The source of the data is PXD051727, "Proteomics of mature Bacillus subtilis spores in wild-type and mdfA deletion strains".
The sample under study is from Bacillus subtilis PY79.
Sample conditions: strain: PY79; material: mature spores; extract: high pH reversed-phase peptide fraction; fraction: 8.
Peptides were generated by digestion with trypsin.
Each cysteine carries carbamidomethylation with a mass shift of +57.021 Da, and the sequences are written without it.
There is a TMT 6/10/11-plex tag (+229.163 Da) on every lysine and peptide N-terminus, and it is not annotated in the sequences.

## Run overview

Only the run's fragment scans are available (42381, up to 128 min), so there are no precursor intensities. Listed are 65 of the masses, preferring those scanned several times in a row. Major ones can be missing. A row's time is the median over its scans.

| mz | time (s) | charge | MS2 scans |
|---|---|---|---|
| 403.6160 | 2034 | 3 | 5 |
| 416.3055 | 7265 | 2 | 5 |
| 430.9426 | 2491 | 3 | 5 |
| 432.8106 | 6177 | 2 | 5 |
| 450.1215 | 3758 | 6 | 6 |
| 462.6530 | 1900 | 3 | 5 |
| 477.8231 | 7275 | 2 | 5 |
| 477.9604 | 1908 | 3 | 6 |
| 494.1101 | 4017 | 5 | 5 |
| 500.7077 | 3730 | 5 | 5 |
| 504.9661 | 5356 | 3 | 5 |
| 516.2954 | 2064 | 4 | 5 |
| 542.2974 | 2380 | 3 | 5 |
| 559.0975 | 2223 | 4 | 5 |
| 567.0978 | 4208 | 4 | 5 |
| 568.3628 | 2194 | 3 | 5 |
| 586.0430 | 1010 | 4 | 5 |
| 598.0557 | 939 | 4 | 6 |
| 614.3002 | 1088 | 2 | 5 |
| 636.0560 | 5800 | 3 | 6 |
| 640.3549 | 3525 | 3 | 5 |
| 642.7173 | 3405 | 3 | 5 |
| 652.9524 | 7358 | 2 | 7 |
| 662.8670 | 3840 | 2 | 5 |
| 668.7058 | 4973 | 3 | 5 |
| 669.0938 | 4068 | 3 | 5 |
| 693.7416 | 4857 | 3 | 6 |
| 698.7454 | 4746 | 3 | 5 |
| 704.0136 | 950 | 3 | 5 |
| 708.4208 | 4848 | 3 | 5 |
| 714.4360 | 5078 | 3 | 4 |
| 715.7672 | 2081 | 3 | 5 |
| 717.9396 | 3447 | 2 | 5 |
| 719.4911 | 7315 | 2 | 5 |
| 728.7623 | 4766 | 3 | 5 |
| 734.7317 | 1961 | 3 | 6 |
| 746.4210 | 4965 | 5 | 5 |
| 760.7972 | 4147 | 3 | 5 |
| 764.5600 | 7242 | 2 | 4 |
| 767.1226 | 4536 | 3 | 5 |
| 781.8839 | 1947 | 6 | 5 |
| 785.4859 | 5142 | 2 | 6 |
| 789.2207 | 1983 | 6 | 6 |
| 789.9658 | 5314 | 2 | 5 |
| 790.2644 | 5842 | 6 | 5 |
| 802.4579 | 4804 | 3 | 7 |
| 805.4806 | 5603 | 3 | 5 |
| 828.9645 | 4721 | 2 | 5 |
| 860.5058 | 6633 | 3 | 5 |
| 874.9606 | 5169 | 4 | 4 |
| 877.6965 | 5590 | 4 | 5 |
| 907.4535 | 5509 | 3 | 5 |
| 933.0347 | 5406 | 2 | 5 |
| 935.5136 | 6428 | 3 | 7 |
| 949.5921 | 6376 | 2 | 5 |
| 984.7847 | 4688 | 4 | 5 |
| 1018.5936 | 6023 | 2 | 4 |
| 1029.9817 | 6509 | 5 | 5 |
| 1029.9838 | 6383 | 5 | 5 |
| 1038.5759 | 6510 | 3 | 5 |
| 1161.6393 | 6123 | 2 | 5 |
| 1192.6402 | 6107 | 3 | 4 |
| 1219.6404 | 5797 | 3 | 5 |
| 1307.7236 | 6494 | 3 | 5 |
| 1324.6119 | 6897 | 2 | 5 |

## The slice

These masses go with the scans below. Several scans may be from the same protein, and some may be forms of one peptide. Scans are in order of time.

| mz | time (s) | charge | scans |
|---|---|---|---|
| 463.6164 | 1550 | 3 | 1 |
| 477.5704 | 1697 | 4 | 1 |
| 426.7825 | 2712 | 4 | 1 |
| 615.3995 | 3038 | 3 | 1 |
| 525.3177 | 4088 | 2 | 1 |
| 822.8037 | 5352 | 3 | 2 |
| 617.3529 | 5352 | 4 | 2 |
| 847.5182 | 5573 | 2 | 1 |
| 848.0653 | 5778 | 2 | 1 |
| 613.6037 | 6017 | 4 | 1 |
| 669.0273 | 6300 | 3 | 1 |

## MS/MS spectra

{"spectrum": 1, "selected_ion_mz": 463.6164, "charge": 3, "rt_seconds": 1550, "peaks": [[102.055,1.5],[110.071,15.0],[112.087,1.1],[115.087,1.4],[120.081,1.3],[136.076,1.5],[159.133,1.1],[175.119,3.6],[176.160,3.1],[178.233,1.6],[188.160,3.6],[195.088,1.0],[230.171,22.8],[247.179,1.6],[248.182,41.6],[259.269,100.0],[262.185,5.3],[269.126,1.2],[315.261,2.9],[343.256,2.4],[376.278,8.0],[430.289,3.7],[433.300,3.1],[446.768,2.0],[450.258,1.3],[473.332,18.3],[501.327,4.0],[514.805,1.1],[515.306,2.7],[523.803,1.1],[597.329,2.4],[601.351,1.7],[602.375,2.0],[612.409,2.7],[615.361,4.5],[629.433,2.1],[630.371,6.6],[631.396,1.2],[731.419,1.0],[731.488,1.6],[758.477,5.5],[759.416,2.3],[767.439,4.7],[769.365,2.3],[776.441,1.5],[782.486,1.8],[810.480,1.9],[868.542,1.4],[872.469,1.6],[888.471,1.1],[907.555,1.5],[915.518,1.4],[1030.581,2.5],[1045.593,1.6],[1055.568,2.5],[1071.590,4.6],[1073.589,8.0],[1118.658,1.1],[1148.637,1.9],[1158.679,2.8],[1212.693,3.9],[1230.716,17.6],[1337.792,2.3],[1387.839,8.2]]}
Sequence: LSAEERPK isolated at M+1
Probability correct: 99%
Source protein: Phenylalanine--tRNA ligase alpha subunit (pheS, P17921)
Peak labels: imm(E) 102.055, imm(R-NH3) 112.087, intact tag 230.171, a1 315.261, b1 343.256, y1 376.278, b2 430.289, y2 473.332, b3 501.327, a4 602.375, y3-NH3 612.409, y3 629.433, b4 630.371, a5 731.419, y4 758.477, b5 759.416, b6 915.518, y7 1045.593, prec 1387.839

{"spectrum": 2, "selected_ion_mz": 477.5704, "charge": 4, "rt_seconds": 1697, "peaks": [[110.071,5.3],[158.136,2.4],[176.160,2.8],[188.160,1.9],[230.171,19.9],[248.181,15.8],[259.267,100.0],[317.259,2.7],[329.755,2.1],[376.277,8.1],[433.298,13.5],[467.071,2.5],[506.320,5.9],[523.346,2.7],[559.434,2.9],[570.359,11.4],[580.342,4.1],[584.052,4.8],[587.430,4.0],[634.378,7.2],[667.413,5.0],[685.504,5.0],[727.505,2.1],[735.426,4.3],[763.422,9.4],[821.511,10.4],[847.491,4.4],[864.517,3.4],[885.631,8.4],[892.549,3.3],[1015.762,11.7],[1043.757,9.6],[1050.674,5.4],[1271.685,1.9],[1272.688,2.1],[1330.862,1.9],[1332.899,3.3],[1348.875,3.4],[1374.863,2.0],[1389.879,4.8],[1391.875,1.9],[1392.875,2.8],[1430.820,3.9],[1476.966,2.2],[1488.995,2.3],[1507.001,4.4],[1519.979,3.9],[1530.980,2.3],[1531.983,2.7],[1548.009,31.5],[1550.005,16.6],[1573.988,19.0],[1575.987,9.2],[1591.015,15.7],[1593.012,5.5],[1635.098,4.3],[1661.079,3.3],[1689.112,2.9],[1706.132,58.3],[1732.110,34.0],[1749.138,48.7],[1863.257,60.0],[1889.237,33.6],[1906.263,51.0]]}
Sequence: unassigned

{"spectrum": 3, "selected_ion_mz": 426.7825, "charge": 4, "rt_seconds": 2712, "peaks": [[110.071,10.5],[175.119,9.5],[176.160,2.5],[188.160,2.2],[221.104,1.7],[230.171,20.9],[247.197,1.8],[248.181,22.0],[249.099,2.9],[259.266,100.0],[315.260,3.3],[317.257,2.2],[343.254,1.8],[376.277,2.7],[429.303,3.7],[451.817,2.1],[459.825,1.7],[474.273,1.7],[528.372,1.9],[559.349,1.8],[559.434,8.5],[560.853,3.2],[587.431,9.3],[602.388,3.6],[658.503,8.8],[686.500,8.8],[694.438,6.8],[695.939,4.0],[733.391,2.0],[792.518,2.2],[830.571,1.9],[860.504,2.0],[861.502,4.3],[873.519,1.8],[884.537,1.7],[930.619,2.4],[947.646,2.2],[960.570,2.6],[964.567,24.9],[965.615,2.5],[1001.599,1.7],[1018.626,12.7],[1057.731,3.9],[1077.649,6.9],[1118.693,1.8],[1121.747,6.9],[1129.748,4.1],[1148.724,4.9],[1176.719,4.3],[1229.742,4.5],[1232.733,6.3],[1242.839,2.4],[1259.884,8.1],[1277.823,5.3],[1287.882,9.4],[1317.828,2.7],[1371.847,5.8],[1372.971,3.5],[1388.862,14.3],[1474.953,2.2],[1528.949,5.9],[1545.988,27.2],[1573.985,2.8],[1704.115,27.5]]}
Sequence: KVPFKIER
Probability correct: 99%
Source protein: CdaA regulatory protein CdaR (cdaR, O34659)
Peak labels: y1 175.119, intact tag 230.171, y7 2+ 559.349, a1 559.434, b1 587.431, a2 658.503, b2 686.500, b4 930.619, y6-NH3 1001.599, y6 1018.626, a5 1259.884, b5 1287.882, prec 1704.115

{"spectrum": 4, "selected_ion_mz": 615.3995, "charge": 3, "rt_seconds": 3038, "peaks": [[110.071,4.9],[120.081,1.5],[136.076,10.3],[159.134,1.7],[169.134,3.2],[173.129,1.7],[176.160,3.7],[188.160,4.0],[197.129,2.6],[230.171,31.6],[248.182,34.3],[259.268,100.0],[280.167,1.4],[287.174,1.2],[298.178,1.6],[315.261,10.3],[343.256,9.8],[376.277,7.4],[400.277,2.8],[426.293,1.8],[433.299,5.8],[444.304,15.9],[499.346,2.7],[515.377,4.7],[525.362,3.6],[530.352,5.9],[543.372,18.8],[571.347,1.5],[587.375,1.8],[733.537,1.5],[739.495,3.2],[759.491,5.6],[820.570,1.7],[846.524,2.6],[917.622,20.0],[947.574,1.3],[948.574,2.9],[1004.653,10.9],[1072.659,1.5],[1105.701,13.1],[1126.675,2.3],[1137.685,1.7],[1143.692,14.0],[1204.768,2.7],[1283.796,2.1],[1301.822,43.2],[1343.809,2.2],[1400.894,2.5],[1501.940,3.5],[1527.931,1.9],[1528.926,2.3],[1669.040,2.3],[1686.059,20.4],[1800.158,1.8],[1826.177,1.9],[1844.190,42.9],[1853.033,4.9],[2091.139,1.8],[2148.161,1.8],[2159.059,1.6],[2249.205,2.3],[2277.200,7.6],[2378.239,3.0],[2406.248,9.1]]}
Sequence: ITVPVTSPSKK
Probability correct: 99%
Source protein: CdaA regulatory protein CdaR (cdaR, O34659)
Peak labels: intact tag 230.171, int(TVP-H2O) 280.167, int(TVP) 298.178, a1 315.261, b1 343.256, y1 376.277, b2-H2O 426.293, b2 444.304, a3 515.377, b3-H2O 525.362, b3 543.372, y2 733.537, b5 739.495, y3 820.570, y4 917.622, y5 1004.653, y6 1105.701, y7 1204.768, y8 1301.822, y9 1400.894, y10 1501.940, prec 1844.190

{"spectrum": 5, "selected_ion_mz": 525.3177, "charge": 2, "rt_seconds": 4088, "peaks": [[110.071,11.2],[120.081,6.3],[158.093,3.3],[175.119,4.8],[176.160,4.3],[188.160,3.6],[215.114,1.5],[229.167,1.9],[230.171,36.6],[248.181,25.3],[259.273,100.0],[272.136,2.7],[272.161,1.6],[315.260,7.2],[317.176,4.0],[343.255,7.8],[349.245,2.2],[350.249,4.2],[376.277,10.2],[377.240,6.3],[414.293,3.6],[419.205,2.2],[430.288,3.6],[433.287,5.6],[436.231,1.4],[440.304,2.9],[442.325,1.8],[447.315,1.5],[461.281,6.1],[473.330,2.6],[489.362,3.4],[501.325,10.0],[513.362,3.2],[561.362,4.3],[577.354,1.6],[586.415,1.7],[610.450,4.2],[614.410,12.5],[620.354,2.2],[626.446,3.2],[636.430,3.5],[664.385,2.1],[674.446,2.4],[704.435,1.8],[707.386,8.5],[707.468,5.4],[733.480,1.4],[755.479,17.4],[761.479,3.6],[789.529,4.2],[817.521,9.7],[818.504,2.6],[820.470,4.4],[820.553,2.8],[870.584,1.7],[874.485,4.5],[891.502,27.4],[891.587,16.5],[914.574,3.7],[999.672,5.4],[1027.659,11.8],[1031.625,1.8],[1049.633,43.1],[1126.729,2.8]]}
Sequence: LSALFGGR
Probability correct: 99%
Source protein: Polyketide synthase PksJ (pksJ, P40806)
Peak labels: imm(F) 120.081, y1-NH3 158.093, y1 175.119, y2-NH3 215.114, intact tag 230.171, y3-NH3 272.136, a1 315.260, b1 343.255, y4-NH3 419.205, b2 430.288, y4 436.231, a3 473.330, b3 501.325, a4 586.415, b4 614.410, y6 620.354, y7 707.386, a5 733.480, b5 761.479, b6 818.504, prec 1049.633

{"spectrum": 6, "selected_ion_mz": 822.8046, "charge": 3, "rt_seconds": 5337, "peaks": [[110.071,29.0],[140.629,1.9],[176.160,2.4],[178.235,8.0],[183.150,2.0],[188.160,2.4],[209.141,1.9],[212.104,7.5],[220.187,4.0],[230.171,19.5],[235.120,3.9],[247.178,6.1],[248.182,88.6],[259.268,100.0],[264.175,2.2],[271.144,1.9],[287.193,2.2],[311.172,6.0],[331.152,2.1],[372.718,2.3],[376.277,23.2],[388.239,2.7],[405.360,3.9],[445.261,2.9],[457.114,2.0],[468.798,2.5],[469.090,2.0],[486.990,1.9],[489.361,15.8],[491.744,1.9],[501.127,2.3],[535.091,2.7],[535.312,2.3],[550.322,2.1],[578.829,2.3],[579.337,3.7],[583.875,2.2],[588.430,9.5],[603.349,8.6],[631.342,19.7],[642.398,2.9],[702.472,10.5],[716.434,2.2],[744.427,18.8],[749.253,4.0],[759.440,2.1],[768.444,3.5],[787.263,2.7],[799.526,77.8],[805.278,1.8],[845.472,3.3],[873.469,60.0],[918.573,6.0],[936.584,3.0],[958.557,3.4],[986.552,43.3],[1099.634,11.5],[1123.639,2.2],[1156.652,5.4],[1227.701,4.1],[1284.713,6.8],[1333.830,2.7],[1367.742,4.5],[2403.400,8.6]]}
Sequence: GTGWIEILGAGM(+15.99)VHPNVLK
Probability correct: 99%
Source protein: Phenylalanine--tRNA ligase alpha subunit (pheS, P17921)
Peak labels: imm(H) 110.071, int(PN) 212.104, intact tag 230.171, int(HP) 235.120, b1 287.193, int(PNV) 311.172, y1 376.277, b2 388.239, b3 445.261, y6 2+ 468.798, y2 489.361, y3 588.430, a4 603.349, b4 631.342, y4 702.472, a5 716.434, b5 744.427, y5 799.526, a6 845.472, b6 873.469, y6 936.584, a7 958.557, b7 986.552, b8 1099.634, b9 1156.652, b10 1227.701, b11 1284.713

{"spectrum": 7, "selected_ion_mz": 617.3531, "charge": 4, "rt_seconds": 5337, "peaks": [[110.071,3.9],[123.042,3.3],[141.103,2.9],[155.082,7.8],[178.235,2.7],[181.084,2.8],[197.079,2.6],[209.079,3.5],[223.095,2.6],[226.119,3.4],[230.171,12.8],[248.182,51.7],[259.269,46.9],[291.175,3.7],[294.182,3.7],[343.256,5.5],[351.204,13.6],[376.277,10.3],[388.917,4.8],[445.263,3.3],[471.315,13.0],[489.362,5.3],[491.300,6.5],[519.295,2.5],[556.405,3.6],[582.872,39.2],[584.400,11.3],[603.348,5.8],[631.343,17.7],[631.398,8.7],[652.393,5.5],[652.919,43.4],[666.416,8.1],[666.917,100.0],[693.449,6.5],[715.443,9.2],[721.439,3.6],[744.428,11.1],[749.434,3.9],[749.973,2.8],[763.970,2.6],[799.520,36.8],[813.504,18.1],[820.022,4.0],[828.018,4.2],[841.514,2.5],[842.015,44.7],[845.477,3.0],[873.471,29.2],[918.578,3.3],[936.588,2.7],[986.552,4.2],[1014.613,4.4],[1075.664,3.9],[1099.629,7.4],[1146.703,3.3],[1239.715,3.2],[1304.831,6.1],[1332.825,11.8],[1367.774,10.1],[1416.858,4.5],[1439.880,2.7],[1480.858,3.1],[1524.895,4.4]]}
The same neutral mass as scan 6, at another charge and at about the same time. The peaks in common include scan 6's b4, b5, b6, b7, y1, y2, y5 and y6.
Sequence: GTGWIEILGAGM(+15.99)VHPNVLK
Probability correct: 99%
Source protein: Phenylalanine--tRNA ligase alpha subunit (pheS, P17921)
Peak labels: imm(H) 110.071, intact tag 230.171, y1 376.277, b3 445.263, y2 489.362, a4 603.348, b4 631.343, b5 744.428, y5 799.520, a6 845.477, b6 873.471, y6 936.588, b7 986.552, y9 1239.715, y11 1367.774, y12-CH4SO 1416.858, y12 1480.858

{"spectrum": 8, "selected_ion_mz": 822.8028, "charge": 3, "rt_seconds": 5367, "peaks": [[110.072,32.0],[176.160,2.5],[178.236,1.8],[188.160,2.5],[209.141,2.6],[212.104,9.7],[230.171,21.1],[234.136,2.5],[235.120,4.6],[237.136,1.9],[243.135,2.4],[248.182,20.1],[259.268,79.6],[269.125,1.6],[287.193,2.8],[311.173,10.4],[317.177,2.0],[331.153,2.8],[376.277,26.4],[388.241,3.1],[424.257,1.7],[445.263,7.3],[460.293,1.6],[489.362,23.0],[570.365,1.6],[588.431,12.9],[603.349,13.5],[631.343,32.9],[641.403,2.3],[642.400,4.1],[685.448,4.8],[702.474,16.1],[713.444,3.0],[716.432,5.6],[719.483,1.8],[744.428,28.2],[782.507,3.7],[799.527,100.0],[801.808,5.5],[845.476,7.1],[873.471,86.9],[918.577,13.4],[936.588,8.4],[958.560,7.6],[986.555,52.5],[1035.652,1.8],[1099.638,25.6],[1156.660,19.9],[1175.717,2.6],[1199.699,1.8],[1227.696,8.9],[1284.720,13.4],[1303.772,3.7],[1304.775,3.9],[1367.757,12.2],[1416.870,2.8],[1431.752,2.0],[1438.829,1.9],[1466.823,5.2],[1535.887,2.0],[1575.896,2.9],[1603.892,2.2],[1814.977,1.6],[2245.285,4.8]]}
The same neutral mass as scan 7, at another charge. The peaks in common include scan 7's b4, b5, b6, b7, y1, y2, y5 and y6.
Sequence: GTGWIEILGAGM(+15.99)VHPNVLK
Probability correct: 99%
Source protein: Phenylalanine--tRNA ligase alpha subunit (pheS, P17921)
Peak labels: imm(H) 110.072, int(VH-CO) 209.141, int(PN) 212.104, intact tag 230.171, int(HP) 235.120, int(VH) 237.136, int(IE) 243.135, b1 287.193, int(PNV) 311.173, y1 376.277, b2 388.241, int(PNVL) 424.257, b3 445.263, y2 489.362, y3 588.431, a4 603.349, b4 631.343, y4-NH3 685.448, y4 702.474, a5 716.432, b5 744.428, y5-NH3 782.507, y5 799.527, a6 845.476, b6 873.471, y6 936.588, a7 958.560, b7 986.555, y7 1035.652, b8 1099.638, b9 1156.660, y9-CH4SO 1175.717, a10 1199.699, b10 1227.696, b11 1284.720, y11-CH4SO 1303.772, y11-CH4SO iso1 1304.775, b12-CH4SO 1367.757, b12 1431.752, b13-CH4SO 1466.823, b14-CH4SO 1603.892, b16-CH4SO 1814.977

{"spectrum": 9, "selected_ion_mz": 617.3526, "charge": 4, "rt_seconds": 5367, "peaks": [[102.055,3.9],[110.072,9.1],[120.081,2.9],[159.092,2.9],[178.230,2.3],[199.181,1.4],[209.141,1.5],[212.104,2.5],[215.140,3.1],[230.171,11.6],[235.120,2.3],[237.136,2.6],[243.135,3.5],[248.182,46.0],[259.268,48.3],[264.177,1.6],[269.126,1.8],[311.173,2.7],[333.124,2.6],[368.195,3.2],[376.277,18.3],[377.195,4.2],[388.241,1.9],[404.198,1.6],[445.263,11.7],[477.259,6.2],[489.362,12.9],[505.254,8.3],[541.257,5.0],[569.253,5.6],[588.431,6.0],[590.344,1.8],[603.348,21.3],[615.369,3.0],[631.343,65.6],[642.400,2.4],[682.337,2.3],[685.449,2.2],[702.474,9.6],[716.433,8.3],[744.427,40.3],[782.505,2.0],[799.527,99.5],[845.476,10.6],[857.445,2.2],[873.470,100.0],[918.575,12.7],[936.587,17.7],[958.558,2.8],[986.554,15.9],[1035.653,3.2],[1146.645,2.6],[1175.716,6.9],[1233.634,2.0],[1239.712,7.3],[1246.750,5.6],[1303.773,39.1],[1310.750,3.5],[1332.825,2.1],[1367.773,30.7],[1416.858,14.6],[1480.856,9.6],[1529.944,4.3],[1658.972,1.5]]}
The same precursor as scan 7. The peaks in common include scan 7's b7, y1, y2, y5, y6, y9, y11 and y12.
Sequence: GTGWIEILGAGM(+15.99)VHPNVLK
Probability correct: 99%
Source protein: Phenylalanine--tRNA ligase alpha subunit (pheS, P17921)
Peak labels: imm(E) 102.055, imm(H) 110.072, imm(W) 159.092, int(VH-CO) 209.141, int(PN) 212.104, int(IE-CO) 215.140, intact tag 230.171, int(HP) 235.120, int(VH) 237.136, int(IE) 243.135, int(PNV) 311.173, int(GAGM(+15.99)) 333.124, y1 376.277, b2 388.241, b3 445.263, y2 489.362, y3 588.431, a4 603.348, b4 631.343, y4-NH3 685.449, y4 702.474, a5 716.433, b5 744.427, y5-NH3 782.505, y5 799.527, a6 845.476, b6 873.470, y6 936.587, a7 958.558, b7 986.554, y7 1035.653, y9-CH4SO 1175.716, y9 1239.712, y10-CH4SO 1246.750, y11-CH4SO 1303.773, y10 1310.750, y11 1367.773, y12-CH4SO 1416.858, y12 1480.856, y13-CH4SO 1529.944

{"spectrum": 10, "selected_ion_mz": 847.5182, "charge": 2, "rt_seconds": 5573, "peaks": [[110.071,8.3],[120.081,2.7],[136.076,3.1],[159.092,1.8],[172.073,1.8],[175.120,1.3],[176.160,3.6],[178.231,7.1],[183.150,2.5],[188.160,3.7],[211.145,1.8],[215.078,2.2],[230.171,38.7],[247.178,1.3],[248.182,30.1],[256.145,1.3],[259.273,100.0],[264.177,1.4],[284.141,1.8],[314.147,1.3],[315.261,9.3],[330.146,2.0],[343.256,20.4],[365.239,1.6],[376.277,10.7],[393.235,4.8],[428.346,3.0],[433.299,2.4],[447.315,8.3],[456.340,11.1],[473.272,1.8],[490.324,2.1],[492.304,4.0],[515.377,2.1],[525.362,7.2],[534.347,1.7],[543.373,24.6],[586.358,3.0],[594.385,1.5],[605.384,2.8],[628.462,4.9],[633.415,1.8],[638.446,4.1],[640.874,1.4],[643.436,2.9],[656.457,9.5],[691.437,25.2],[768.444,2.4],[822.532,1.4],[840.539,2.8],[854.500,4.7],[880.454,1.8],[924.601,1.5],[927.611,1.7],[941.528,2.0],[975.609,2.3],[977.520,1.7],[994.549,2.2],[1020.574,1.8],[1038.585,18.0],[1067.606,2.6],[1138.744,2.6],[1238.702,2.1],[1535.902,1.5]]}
Sequence: LISLPSYPFAK
Probability correct: 99%
Source protein: Polyketide synthase PksJ (pksJ, P40806)
Peak labels: imm(F) 120.081, imm(Y) 136.076, intact tag 230.171, a1 315.261, b1 343.256, y1 376.277, a2 428.346, y2 447.315, b2 456.340, a3 515.377, b3-H2O 525.362, b3 543.373, y3 594.385, a4 628.462, b4-H2O 638.446, b4 656.457, y4 691.437, b6-H2O 822.532, b6 840.539, y5 854.500, y6 941.528, y7-H2O 1020.574, y7 1038.585, y9 1238.702

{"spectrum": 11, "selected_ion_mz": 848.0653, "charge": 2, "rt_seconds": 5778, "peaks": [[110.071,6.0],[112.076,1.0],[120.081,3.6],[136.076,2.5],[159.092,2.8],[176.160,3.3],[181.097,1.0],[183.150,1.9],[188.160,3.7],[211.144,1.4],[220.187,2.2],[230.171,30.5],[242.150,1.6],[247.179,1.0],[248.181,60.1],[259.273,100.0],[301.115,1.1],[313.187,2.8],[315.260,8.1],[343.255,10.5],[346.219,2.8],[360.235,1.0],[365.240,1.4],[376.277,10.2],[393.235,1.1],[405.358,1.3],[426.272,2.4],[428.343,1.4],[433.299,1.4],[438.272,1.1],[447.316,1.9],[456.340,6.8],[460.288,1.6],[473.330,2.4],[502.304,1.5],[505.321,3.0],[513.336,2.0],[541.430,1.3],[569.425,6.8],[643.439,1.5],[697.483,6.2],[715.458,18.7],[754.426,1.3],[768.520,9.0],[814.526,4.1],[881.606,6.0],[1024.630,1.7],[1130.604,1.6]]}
Sequence: IIIQAIVPLEK
Probability correct: 99%
Source protein: Polyketide synthase PksJ (pksJ, P40806)
Peak labels: intact tag 230.171, int(IQA) 313.187, a1 315.260, b1 343.255, y1 376.277, int(IIQA) 426.272, a2 428.343, b2 456.340, y2 505.321, a3 541.430, b3 569.425, b4 697.483, y4 715.458, b5 768.520, y5 814.526, b6 881.606

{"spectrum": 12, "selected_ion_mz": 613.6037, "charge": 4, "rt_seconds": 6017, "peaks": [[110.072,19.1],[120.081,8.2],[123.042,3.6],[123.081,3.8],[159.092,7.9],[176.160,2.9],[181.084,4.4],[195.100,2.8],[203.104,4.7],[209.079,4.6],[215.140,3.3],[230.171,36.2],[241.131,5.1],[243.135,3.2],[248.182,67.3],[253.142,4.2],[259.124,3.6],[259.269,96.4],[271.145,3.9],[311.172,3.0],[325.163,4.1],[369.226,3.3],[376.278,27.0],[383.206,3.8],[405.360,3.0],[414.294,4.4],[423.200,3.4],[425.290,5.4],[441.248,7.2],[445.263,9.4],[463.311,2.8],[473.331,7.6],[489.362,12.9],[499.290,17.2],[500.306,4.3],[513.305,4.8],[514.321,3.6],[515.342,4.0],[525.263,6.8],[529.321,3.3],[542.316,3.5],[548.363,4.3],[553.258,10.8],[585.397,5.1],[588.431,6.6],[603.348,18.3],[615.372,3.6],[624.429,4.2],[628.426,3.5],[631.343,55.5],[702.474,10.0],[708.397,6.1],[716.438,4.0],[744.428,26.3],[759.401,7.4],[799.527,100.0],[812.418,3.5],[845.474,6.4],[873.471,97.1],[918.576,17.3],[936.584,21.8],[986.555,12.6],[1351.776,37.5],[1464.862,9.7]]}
Sequence: GTGWIEILGAGMVHPNVLK isolated at M+1
Probability correct: 99%
Source protein: Phenylalanine--tRNA ligase alpha subunit (pheS, P17921)
Peak labels: imm(H) 110.072, imm(W) 159.092, int(IE-CO) 215.140, intact tag 230.171, int(IE) 243.135, int(PNV) 311.172, y1 376.278, b3 445.263, y2 489.362, y3 588.431, a4 603.348, b4 631.343, y4 702.474, b5 744.428, y5 799.527, a6 845.474, b6 873.471, y6 936.584, b7 986.555, y11 1351.776, y12 1464.862

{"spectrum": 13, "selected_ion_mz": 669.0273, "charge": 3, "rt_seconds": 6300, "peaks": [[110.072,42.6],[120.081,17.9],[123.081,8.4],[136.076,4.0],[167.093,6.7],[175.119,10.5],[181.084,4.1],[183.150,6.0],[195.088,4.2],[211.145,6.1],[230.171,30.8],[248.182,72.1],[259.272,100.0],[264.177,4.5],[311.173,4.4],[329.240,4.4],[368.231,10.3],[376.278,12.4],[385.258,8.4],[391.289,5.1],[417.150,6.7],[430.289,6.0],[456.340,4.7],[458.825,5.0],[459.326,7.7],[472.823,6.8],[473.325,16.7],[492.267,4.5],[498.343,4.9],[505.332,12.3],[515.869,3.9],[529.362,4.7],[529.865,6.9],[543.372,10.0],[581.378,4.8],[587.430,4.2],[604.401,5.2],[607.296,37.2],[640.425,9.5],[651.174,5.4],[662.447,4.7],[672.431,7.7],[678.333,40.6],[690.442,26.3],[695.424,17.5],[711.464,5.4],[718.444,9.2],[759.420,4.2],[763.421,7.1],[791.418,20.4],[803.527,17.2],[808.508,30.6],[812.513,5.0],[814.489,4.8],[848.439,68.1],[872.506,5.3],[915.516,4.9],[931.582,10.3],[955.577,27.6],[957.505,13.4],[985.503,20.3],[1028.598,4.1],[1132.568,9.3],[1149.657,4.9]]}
Sequence: FDDAIGHFLNM(+15.99)LPIR isolated at M+1
Probability correct: 99%
Source protein: Polyketide synthase PksJ (pksJ, P40806)
Peak labels: imm(H) 110.072, imm(F) 120.081, y1 175.119, intact tag 230.171, y3-NH3 368.231, y3 385.258, b2 492.267, y4 498.343, y5-CH4SO 581.378, b3 607.296, b4 678.333, y6-CH4SO 695.424, y6 759.420, a5 763.421, b5 791.418, y7-CH4SO 808.508, b6 848.439, y7 872.506, y8-CH4SO 955.577, a7 957.505, b7 985.503, b8 1132.568, y10-CH4SO 1149.657

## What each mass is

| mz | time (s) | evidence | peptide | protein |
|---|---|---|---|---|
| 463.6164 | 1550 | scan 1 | LSAEERPK isolated at M+1 | pheS |
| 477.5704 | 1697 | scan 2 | unknown | - |
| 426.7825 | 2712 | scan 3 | KVPFKIER | cdaR |
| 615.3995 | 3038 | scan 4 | ITVPVTSPSKK | cdaR |
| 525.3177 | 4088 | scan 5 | LSALFGGR | pksJ |
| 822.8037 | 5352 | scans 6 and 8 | GTGWIEILGAGM(+15.99)VHPNVLK | pheS |
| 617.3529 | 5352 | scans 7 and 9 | GTGWIEILGAGM(+15.99)VHPNVLK | pheS |
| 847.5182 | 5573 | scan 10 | LISLPSYPFAK | pksJ |
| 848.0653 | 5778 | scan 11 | IIIQAIVPLEK | pksJ |
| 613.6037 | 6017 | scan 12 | GTGWIEILGAGMVHPNVLK isolated at M+1 | pheS |
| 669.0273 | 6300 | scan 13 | FDDAIGHFLNM(+15.99)LPIR isolated at M+1 | pksJ |

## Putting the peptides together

- Scans 1, 6, 7, 8, 9 and 12: 2 peptides of Phenylalanine--tRNA ligase alpha subunit (pheS, P17921). These scans cover residues 49-56 and 278-296 of its 344 residues.
- Scans 3 and 4: 2 peptides of CdaA regulatory protein CdaR (cdaR, O34659). These scans cover residues 226-243 of its 483 residues.
- Scans 5, 10, 11 and 13: 4 peptides of Polyketide synthase PksJ (pksJ, P40806). These scans cover residues 971-985, 2755-2765, 3933-3943 and 4540-4547 of its 5043 residues.